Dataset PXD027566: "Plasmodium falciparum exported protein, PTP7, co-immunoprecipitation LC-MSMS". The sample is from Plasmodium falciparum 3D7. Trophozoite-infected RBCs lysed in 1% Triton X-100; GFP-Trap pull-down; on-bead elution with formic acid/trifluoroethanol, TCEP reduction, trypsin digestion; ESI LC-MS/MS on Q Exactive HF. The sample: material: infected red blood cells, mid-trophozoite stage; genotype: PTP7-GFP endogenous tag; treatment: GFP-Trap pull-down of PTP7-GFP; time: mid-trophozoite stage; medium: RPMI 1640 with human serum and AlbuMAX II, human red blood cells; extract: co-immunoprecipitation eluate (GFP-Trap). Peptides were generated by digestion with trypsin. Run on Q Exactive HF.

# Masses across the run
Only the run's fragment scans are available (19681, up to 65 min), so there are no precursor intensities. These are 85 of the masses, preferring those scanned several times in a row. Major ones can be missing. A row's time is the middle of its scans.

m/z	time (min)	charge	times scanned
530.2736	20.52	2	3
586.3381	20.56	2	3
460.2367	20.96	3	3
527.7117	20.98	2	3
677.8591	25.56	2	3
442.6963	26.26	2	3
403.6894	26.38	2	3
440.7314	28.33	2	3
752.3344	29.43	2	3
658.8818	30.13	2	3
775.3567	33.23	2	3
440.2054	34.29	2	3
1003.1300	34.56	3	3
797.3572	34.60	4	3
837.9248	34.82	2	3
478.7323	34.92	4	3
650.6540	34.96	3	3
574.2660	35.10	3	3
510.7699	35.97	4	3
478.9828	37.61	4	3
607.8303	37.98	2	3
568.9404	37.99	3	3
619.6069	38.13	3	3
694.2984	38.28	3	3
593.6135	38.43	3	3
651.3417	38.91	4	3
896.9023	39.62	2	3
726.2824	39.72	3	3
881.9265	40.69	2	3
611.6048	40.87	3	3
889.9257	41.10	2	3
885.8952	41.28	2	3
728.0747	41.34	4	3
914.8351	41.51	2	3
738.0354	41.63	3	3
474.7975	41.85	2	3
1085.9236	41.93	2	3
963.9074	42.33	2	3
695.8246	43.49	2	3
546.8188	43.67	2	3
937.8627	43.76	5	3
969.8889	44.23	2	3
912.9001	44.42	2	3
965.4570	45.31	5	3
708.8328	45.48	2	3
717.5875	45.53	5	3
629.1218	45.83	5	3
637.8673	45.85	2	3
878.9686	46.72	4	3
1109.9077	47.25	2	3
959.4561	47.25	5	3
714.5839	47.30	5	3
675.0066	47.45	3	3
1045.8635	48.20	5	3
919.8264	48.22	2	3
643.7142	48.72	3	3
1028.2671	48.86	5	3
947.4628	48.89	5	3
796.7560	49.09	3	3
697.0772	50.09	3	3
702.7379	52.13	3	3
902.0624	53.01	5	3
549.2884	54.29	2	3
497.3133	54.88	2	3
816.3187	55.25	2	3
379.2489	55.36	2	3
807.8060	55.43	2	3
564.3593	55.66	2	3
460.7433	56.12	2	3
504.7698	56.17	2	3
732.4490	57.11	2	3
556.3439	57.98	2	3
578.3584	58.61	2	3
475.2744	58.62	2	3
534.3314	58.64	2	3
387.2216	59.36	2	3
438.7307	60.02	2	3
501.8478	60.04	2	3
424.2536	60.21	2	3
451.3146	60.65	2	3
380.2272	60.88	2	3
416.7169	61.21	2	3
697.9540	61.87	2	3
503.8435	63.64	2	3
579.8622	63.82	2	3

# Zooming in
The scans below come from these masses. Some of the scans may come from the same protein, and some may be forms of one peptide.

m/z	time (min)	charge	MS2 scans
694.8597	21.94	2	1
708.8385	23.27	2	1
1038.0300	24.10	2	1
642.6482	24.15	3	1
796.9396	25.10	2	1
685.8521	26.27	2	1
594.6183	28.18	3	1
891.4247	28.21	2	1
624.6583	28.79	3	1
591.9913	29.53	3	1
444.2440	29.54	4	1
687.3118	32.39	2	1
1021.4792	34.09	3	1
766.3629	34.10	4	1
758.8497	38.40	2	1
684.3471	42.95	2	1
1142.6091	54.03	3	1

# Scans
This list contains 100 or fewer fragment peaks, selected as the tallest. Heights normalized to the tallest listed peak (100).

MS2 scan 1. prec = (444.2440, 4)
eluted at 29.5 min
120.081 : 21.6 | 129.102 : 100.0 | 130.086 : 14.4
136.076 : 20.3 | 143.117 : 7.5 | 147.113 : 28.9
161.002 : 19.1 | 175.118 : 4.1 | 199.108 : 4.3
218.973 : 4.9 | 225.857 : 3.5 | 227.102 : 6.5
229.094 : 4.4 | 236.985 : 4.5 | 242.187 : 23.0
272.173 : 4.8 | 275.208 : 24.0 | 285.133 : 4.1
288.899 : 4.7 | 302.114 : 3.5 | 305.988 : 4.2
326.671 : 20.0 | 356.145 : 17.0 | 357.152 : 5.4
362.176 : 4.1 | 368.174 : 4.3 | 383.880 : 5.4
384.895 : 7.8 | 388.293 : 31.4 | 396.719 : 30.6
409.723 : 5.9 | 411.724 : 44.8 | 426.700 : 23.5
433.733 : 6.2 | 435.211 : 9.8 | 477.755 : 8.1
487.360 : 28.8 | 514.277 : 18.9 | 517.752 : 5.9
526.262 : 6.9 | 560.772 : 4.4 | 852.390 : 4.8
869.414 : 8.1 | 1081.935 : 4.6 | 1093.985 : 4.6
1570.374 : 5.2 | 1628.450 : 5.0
Marked peaks: y1 (147.113), y2 (275.208), y3 (388.293), y4 (487.360), b4 (514.277), b7 (869.414), b7^2+ (435.211), y1-H2O (129.102), y1-NH3 (130.086), b6-NH3^2+ (362.176), b7-NH3 (852.390), b7-NH3^2+ (426.700), b9-H2O^2+ (526.262), int. PEE (356.145), imm F (120.081)
Ranking:
#1 KTFHPEEISSMVLKK	0.90

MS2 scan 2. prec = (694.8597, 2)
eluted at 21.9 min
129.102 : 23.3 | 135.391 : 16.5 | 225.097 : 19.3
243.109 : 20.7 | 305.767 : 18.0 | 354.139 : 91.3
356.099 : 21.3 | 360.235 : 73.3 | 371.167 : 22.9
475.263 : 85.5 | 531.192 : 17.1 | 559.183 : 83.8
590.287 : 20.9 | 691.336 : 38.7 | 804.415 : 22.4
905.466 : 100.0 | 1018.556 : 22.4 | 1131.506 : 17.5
Marked peaks: y3 (360.235), y4 (475.263), y5 (590.287), y6 (691.336), y7 (804.415), y8 (905.466), y9 (1018.556), b2 (243.109), b3 (371.167), b2-H2O (225.097), b3-NH3 (354.139)
Ranking:
#1 QNQITITN(deam)DKGR	0.99

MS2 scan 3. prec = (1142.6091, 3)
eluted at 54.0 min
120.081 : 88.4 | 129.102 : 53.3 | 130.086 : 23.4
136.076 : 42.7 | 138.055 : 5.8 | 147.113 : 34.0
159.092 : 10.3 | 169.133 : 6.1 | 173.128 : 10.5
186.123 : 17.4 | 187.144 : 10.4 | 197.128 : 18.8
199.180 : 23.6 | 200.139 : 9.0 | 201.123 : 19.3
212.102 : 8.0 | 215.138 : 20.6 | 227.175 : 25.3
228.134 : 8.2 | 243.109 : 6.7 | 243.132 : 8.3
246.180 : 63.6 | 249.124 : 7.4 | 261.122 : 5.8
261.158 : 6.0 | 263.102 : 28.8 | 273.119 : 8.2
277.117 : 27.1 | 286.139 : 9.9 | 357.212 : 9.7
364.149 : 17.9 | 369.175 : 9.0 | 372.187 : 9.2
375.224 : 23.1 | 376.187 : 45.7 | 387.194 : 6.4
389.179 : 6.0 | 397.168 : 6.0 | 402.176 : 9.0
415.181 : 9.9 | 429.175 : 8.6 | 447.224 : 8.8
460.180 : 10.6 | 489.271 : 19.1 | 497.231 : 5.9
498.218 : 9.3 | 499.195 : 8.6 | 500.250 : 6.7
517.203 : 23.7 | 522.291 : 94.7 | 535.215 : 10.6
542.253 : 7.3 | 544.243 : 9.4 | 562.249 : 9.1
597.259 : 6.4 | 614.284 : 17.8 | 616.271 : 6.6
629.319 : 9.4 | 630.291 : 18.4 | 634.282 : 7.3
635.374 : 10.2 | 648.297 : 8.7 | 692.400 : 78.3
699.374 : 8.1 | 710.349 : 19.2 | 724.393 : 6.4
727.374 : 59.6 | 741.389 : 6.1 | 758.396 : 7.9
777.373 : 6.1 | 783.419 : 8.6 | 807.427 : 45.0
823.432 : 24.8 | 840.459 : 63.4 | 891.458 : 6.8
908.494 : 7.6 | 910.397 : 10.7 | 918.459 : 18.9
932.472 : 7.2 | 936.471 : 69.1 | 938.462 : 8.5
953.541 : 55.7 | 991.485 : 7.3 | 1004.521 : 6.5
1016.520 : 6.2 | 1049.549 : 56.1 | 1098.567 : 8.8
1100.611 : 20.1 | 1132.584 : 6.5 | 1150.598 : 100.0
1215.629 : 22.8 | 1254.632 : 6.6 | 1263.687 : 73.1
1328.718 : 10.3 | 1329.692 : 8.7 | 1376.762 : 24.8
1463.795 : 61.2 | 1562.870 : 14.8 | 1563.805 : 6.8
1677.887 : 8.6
Marked peaks: y1 (147.113), y2 (246.180), y3 (375.224), y4 (522.291), y5 (635.374), y6 (692.400), y7 (807.427), y8 (936.471), y9 (1049.549), y10 (1150.598), y11 (1263.687), y12 (1376.762), y13 (1463.795), y14 (1562.870), y15 (1677.887), b2 (186.123), b4 (372.187), b5 (500.250), b6 (614.284), b7 (727.374), b8 (840.459), b9 (953.541), b10 (1100.611), b11 (1215.629), b12 (1328.718), y1-H2O (129.102), y1-NH3 (130.086), y3-H2O (357.212), y8-H2O (918.459), y10-H2O (1132.584), b6-NH3 (597.259), b7-NH3 (710.349), b8-NH3 (823.432), b15-H2O^2+ (741.389), a7 (699.374), int. SL-CO (173.128), int. LT-CO (187.144), int. LT-H2O (197.128), int. IL-CO (199.180), int. NI-CO (200.139), int. SL (201.123), int. LT (215.138), int. IL (227.175), int. NI (228.134), int. QN (243.109), int. LE (243.132), int. TF (249.124), int. IF (261.158), int. FD (263.102), int. GGGT (273.119), int. FE (277.117), int. DLG (286.139), int. TFD (364.149), int. IFD (376.187), int. LEDG (415.181), int. GEQN (429.175), int. GIFE (447.224), int. LIFD (489.271), imm F (120.081)
Ranking:
#1 GKGEQNILIFDLGGGTFDVSLLTLEDGIFEVK at M+1	0.90

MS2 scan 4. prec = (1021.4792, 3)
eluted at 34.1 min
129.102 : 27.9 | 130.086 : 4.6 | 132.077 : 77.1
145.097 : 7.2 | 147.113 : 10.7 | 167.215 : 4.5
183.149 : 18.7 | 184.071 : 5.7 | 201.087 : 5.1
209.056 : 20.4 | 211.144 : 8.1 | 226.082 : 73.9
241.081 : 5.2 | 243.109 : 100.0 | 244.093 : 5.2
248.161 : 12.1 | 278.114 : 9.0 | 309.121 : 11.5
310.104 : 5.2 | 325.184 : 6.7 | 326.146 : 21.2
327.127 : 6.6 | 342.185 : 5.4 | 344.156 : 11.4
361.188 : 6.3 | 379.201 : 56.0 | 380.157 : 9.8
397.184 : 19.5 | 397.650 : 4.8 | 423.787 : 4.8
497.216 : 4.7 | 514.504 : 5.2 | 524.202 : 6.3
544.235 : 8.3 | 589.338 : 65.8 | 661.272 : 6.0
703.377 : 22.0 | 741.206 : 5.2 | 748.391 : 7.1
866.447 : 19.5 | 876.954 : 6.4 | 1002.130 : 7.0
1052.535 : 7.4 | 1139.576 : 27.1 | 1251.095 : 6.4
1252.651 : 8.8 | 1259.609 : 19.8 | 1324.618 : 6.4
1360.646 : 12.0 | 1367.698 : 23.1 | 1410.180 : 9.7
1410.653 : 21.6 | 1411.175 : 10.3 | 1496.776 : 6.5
Marked peaks: y1 (147.113), y2 (248.161), y3 (379.201), y5 (589.338), y6 (703.377), y7 (866.447), y9 (1052.535), y10 (1139.576), y11 (1252.651), y12 (1367.698), y13^2+ (748.391), y15^2+ (876.954), y22^2+ (1324.618), y24^2+ (1410.653), b2 (243.109), b3 (344.156), b5 (544.235), y1-H2O (129.102), y1-NH3 (130.086), y3-H2O (361.188), y21-H2O^2+ (1251.095), b2-NH3 (226.082), b3-H2O (326.146), b3-NH3 (327.127), b4-H2O (397.184), int. PI-CO (183.149), int. AE (201.087), int. PI (211.144), int. YN (278.114), int. NPI (325.184), int. PIM (342.185)
Ranking:
#1 NQTAETEEYN(deam)EKEKDISSVYNPIMTK	0.50
#2 NQTAETEEYNEKEKDISSVYNPIMTK at M+1	0.40

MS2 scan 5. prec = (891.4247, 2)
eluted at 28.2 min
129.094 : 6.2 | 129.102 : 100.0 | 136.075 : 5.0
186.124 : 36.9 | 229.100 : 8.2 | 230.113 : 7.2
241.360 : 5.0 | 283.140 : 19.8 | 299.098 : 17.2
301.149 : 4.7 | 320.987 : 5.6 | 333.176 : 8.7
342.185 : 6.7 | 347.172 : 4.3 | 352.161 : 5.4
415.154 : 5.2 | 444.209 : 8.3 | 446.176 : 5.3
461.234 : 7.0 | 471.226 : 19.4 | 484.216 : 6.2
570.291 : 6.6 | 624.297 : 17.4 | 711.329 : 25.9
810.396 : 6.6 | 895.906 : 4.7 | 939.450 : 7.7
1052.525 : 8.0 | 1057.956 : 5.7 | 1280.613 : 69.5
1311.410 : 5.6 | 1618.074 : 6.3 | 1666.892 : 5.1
Marked peaks: y3 (333.176), y4 (461.234), y5 (624.297), y6 (711.329), y7 (810.396), y9 (1052.525), y11 (1280.613), y1-H2O (129.102), y4-NH3 (444.209), b4-H2O (299.098), b6-H2O (484.216), int. GK (186.124), int. PM (229.100), int. DGK (301.149), int. PMI (342.185), int. PMIE (471.226), int. PMIEV (570.291), imm Y (136.075)
Ranking:
#1 GGSDGKPMIEVSYQGEK	0.99

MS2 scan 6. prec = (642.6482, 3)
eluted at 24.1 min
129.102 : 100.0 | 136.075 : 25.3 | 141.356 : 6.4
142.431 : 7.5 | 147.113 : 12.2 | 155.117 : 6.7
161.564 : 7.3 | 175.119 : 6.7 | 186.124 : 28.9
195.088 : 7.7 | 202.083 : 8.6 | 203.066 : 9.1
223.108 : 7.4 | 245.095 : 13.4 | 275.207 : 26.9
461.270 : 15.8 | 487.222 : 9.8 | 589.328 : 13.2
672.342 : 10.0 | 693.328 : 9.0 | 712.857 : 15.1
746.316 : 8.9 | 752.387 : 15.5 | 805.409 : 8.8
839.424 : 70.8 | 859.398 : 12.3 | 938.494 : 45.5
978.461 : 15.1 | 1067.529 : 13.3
Marked peaks: y1 (147.113), y2 (275.207), y4 (461.270), y5 (589.328), y6 (752.387), y7 (839.424), y8 (938.494), y9 (1067.529), y12^2+ (712.857), y14^2+ (805.409), b3 (202.083), b8 (746.316), b9 (859.398), y1-H2O (129.102), int. GK (186.124), int. SD (203.066), int. PM(ox) (245.095), int. PM(ox)IE (487.222), imm Y (136.075)
Ranking:
#1 GGSDGKPM(ox)IEVSYQGEKK	0.98

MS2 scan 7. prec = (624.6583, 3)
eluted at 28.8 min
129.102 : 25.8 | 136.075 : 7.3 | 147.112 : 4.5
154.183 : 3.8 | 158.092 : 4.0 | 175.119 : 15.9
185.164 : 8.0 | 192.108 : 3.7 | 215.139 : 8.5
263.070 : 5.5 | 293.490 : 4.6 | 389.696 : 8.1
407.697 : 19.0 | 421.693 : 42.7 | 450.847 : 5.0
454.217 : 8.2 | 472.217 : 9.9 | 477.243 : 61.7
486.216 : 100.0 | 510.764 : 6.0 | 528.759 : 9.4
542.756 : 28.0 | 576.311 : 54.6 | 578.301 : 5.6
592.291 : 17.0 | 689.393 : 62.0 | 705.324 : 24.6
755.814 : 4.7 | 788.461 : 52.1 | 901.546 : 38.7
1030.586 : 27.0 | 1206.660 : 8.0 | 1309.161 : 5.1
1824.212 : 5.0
Marked peaks: y1 (175.119), y5 (477.243), y6 (576.311), y7 (689.393), y8 (788.461), y9 (901.546), y10 (1030.586), b2 (263.070), b6 (705.324), b7^2+ (421.693), b8^2+ (486.216), b9^2+ (542.756), b10^2+ (592.291), y1-NH3 (158.092)
Ranking:
#1 M(ox)DKSQVHEIVLVGGSTR	0.99

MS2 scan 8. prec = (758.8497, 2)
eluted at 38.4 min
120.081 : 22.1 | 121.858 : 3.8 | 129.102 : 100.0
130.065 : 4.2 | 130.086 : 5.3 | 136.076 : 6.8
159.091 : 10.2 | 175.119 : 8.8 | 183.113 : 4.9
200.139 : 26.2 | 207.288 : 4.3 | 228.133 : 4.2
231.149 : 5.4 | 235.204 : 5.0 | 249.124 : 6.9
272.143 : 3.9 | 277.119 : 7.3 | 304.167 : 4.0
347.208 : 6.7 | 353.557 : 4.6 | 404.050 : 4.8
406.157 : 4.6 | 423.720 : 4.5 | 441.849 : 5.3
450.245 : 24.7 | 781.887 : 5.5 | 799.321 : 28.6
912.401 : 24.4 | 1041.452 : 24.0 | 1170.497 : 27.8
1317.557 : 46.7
Marked peaks: y1 (175.119), y3 (450.245), y6 (799.321), y7 (912.401), y8 (1041.452), y9 (1170.497), y10 (1317.557), b2 (200.139), b3 (347.208), b2-NH3 (183.113), int. FE-CO (249.124), int. FE (277.119), imm F (120.081)
Ranking:
#1 AKFEELCMDQFR	0.99

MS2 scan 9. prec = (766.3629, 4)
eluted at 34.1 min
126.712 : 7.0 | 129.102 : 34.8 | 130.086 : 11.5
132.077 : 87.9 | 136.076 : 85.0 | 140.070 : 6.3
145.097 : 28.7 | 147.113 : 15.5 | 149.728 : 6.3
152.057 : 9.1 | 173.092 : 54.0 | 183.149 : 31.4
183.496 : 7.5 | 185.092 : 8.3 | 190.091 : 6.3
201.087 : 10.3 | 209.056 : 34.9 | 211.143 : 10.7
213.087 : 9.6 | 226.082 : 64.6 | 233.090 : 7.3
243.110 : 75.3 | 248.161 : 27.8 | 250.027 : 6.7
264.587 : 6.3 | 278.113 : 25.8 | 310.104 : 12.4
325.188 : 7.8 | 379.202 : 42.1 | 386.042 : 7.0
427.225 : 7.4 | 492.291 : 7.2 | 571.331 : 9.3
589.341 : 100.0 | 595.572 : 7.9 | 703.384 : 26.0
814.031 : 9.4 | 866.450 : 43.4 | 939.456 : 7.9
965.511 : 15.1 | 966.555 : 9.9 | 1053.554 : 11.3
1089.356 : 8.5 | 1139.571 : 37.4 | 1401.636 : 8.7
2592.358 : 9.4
Marked peaks: y1 (147.113), y2 (248.161), y3 (379.202), y4 (492.291), y5 (589.341), y6 (703.384), y7 (866.450), y8 (965.511), y10 (1139.571), b2 (243.110), y1-H2O (129.102), y1-NH3 (130.086), y5-H2O (571.331), y24-NH3^2+ (1401.636), b2-NH3 (226.082), int. TA-CO (145.097), int. TA (173.092), int. PI-CO (183.149), int. AE (201.087), int. PI (211.143), int. YN (278.113), int. NPI (325.188), imm Y (136.076)
Ranking:
#1 NQTAETEEYNEKEKDISSVYNPIMTK at M+1	0.85

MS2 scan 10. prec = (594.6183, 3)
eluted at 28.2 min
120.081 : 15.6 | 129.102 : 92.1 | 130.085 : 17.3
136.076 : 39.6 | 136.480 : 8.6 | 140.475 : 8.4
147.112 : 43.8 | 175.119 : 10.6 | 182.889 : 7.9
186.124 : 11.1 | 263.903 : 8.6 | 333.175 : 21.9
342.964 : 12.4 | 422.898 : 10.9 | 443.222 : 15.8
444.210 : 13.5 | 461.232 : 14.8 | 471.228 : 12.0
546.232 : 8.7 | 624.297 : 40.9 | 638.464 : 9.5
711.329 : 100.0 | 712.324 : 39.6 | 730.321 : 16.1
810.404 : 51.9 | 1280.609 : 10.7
The same neutral mass as scan 5, at another charge and at about the same time. Shared peaks include that scan's y3, y4, y5, y6, y7 and y11.
Marked peaks: y1 (147.112), y3 (333.175), y4 (461.232), y5 (624.297), y6 (711.329), y7 (810.404), y11 (1280.609), b8 (730.321), y1-H2O (129.102), y1-NH3 (130.085), y4-H2O (443.222), y4-NH3 (444.210), int. GK (186.124), int. PMIE (471.228), imm Y (136.076)
Ranking:
#1 GGSDGKPMIEVSYQGEK	0.99

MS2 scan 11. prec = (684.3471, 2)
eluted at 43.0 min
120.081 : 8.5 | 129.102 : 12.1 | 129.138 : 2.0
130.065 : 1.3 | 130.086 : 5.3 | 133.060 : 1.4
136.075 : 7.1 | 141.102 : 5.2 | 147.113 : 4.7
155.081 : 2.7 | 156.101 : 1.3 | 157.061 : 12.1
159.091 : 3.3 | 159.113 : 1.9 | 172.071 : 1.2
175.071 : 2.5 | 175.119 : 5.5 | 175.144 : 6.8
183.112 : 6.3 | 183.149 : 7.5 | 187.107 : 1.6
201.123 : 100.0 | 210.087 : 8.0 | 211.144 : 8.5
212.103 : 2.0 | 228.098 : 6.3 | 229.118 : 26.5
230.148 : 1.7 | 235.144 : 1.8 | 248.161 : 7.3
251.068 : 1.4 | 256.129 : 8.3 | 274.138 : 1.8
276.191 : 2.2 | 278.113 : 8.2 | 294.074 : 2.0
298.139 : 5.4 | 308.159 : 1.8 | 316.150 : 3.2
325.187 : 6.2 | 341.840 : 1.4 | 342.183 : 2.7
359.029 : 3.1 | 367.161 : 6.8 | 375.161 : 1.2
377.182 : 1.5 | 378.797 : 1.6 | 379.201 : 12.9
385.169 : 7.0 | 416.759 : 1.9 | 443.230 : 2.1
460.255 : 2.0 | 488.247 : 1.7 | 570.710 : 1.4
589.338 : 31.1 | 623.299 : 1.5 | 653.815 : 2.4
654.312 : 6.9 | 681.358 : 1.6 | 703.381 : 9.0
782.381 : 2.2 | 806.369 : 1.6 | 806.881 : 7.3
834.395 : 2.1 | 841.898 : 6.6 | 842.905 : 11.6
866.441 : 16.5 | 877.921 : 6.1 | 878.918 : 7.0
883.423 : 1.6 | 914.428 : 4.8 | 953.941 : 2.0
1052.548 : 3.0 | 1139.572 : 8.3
Marked peaks: y1 (147.113), y2 (248.161), y3 (379.201), y5 (589.338), y6 (703.381), y7 (866.441), y9 (1052.548), y10 (1139.572), b2 (229.118), b3 (316.150), y1-H2O (129.102), y1-NH3 (130.086), y2-H2O (230.148), b3-H2O (298.139), b4-H2O (385.169), a2 (201.123), int. SS-H2O (157.061), int. SV-CO (159.113), int. SS (175.071), int. PI-CO (183.149), int. SV (187.107), int. PI (211.144), int. NP (212.103), int. SSV-H2O (256.129), int. SSV (274.138), int. YN (278.113), int. NPI (325.187), int. PIM (342.183), int. VYN (377.182), int. PIMT (443.230), int. YNPI (488.247), imm Y (136.075)
Ranking:
#1 DISSVYNPIMTK	0.99

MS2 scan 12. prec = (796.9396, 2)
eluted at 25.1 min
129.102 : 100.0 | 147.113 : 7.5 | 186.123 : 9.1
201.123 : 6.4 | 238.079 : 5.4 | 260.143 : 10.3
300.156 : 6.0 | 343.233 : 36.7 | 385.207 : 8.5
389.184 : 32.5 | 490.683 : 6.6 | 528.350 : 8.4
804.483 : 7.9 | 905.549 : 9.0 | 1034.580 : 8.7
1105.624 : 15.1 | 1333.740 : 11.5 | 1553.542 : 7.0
Marked peaks: y1 (147.113), y3 (343.233), y5 (528.350), y7 (804.483), y8 (905.549), y9 (1034.580), y10 (1105.624), y12 (1333.740), b2 (260.143), b3 (389.184), y1-H2O (129.102), int. GK (186.123), int. EVA (300.156)
Ranking:
#1 MKEVAETYLGKPVK	0.99

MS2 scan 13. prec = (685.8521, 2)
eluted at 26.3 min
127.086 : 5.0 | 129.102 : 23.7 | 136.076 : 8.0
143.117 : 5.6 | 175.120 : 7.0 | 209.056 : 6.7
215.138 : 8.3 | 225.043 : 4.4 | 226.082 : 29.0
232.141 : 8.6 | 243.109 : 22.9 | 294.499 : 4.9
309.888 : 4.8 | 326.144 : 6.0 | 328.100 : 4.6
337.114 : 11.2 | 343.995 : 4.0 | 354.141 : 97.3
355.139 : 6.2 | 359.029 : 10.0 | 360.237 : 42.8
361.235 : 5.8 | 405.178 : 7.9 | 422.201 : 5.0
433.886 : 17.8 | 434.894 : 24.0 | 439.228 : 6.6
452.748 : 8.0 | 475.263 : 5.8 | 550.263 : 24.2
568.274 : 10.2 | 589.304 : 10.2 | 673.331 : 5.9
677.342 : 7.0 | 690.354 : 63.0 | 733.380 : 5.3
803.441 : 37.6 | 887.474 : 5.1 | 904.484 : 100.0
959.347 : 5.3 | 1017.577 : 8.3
Marked peaks: y1 (175.120), y2 (232.141), y3 (360.237), y4 (475.263), y5 (589.304), y6 (690.354), y7 (803.441), y8 (904.484), y8^2+ (452.748), y9 (1017.577), b2 (226.082), b3 (354.141), b5 (568.274), y6-NH3 (673.331), b2-NH3 (209.056), b3-NH3 (337.114), b5-H2O (550.263), a3 (326.144), precursor-NH3^2+ (677.342), int. IT (215.138), int. NQ (243.109)
Ranking:
#1 (pyro)-QNQITITNDKGR	0.99

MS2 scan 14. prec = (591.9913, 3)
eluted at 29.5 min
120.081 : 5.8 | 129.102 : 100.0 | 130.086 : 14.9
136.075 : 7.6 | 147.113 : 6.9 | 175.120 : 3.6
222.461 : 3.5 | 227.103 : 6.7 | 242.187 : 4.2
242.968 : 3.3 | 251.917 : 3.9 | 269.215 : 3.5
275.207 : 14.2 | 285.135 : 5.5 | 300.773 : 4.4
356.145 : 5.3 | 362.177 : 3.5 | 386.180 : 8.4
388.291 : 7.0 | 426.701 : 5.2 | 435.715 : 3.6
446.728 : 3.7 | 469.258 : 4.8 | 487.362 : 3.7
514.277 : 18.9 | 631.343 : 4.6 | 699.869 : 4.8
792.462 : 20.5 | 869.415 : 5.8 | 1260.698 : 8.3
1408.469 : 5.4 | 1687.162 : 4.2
The same neutral mass as scan 1, at another charge and at about the same time. Shared peaks include scan 1's b4, b7, y1, y2, y3 and y4.
Marked peaks: y1 (147.113), y2 (275.207), y3 (388.291), y4 (487.362), y7 (792.462), y11 (1260.698), b4 (514.277), b7 (869.415), y1-H2O (129.102), y1-NH3 (130.086), b6-NH3^2+ (362.177), b7-NH3^2+ (426.701), int. PEE (356.145), int. TFH (386.180), imm F (120.081)
Ranking:
#1 KTFHPEEISSMVLKK	0.99

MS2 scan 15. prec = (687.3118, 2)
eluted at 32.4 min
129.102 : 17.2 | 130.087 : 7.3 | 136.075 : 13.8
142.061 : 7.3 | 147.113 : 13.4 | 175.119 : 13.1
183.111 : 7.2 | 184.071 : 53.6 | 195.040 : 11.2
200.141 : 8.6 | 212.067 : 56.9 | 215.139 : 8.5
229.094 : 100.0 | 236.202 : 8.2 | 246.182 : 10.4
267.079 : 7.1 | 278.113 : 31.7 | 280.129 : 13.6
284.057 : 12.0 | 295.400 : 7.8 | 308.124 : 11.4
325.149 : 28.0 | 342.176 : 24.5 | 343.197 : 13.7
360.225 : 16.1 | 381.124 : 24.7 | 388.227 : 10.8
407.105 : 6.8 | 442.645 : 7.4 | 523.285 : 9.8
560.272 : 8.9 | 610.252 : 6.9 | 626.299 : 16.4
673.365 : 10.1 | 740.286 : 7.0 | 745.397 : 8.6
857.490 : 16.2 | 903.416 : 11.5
Marked peaks: y1 (147.113), y2 (246.182), y3 (360.225), y4 (523.285), y5 (626.299), y7 (903.416), b2 (229.094), b3 (342.176), y1-H2O (129.102), y1-NH3 (130.087), y3-NH3 (343.197), b2-NH3 (212.067), b3-NH3 (325.149), int. YC (267.079), int. NY (278.113), int. NYC (381.124), imm Y (136.075)
Ranking:
#1 NNLENYCYNVK	0.99

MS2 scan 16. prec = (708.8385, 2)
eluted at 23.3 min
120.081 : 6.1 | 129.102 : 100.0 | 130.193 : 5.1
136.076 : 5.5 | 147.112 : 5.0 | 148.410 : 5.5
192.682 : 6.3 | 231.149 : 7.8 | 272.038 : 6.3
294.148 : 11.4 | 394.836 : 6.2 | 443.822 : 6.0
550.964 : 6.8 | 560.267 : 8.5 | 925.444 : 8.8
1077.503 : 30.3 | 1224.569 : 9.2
Marked peaks: y1 (147.112), y2 (294.148), y8 (925.444), y1-H2O (129.102), y5-CH4SO (560.267), y10-CH4SO (1077.503), y11-CH4SO (1224.569), imm F (120.081)
Ranking:
#1 KFSETTVQSDM(ox)K	0.90

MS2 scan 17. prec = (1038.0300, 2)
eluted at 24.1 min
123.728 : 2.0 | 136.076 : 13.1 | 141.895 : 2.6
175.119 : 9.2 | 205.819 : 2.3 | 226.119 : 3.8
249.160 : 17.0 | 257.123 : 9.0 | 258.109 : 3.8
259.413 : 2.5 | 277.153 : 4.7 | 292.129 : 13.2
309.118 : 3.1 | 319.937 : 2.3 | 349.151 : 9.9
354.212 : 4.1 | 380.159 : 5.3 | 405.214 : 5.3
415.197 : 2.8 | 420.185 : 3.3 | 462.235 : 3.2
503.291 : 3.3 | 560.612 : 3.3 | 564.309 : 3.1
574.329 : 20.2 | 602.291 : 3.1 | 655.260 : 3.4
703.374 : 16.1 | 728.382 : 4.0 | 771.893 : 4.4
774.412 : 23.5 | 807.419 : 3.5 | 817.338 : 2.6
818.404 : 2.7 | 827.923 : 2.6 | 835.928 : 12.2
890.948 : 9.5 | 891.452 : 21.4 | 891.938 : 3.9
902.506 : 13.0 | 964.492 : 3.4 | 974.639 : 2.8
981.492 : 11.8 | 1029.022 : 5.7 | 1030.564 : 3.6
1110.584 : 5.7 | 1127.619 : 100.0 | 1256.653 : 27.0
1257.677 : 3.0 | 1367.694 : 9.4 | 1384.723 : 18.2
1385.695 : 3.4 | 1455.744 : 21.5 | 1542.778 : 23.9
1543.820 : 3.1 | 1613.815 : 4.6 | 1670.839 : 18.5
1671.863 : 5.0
Marked peaks: y1 (175.119), y4 (503.291), y5 (574.329), y6 (703.374), y7 (774.412), y8 (902.506), y9 (1030.564), y10 (1127.619), y10^2+ (564.309), y11 (1256.653), y12 (1384.723), y13 (1455.744), y13^2+ (728.382), y14 (1542.778), y14^2+ (771.893), y15 (1613.815), y15^2+ (807.419), y16 (1670.839), y16^2+ (835.928), y18^2+ (981.492), b2 (277.153), b3 (405.214), b4 (462.235), y10-NH3 (1110.584), y12-NH3 (1367.694), y17-H2O^2+ (890.948), y17-NH3^2+ (891.452), b6-H2O (602.291), a2 (249.160), precursor-H2O^2+ (1029.022), int. PQ (226.119), int. QGA (257.123), int. QE (258.109), int. YQ (292.129), int. YQG (349.151), int. PQK (354.212), int. YQGA (420.185), imm Y (136.076)
Ranking:
#1 IYQGASAQEPQKAEATNLR	0.99

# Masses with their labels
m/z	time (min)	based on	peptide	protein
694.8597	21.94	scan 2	QNQITITN(deam)DKGR	Heat shock 70 kDa protein (K7NTP5)
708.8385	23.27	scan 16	KFSETTVQSDM(ox)K	Heat shock 70 kDa protein (K7NTP5)
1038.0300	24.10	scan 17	IYQGASAQEPQKAEATNLR	Heat shock 70 kDa protein (K7NTP5)
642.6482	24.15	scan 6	GGSDGKPM(ox)IEVSYQGEKK	Heat shock 70 kDa protein (K7NTP5)
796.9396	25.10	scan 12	MKEVAETYLGKPVK	Heat shock 70 kDa protein (K7NTP5)
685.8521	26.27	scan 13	(pyro)-QNQITITNDKGR	Heat shock 70 kDa protein (K7NTP5)
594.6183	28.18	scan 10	GGSDGKPMIEVSYQGEK	Heat shock 70 kDa protein (K7NTP5)
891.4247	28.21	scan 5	GGSDGKPMIEVSYQGEK	Heat shock 70 kDa protein (K7NTP5)
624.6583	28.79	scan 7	M(ox)DKSQVHEIVLVGGSTR	Heat shock 70 kDa protein (K7NTP5)
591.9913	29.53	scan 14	KTFHPEEISSMVLKK	Heat shock 70 kDa protein (K7NTP5)
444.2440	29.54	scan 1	KTFHPEEISSMVLKK	Heat shock 70 kDa protein (K7NTP5)
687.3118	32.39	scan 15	NNLENYCYNVK	Heat shock 70 kDa protein (K7NTP5)
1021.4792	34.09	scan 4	NQTAETEEYN(deam)EKEKDISSVYNPIMTK (uncertain)	Heat shock 70 kDa protein (K7NTP5)
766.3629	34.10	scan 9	NQTAETEEYNEKEKDISSVYNPIMTK at M+1	Heat shock 70 kDa protein (K7NTP5)
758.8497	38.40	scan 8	AKFEELCMDQFR	Heat shock 70 kDa protein (K7NTP5)
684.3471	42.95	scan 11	DISSVYNPIMTK	Heat shock 70 kDa protein (K7NTP5)
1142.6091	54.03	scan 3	GKGEQNILIFDLGGGTFDVSLLTLEDGIFEVK at M+1	Heat shock 70 kDa protein (K7NTP5)

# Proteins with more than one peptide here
- Scans 1, 2, 3, 4, 5, 6, 7, 8, 9, 10, 11, 12, 13, 14, 15, 16 and 17: 13 peptides of Heat shock 70 kDa protein (PF3D7_0831700, K7NTP5). These scans cover residues 106-117, 125-170, 219-250, 331-342, 357-373, 529-540, 571-581 and 615-659 of its 679 residues.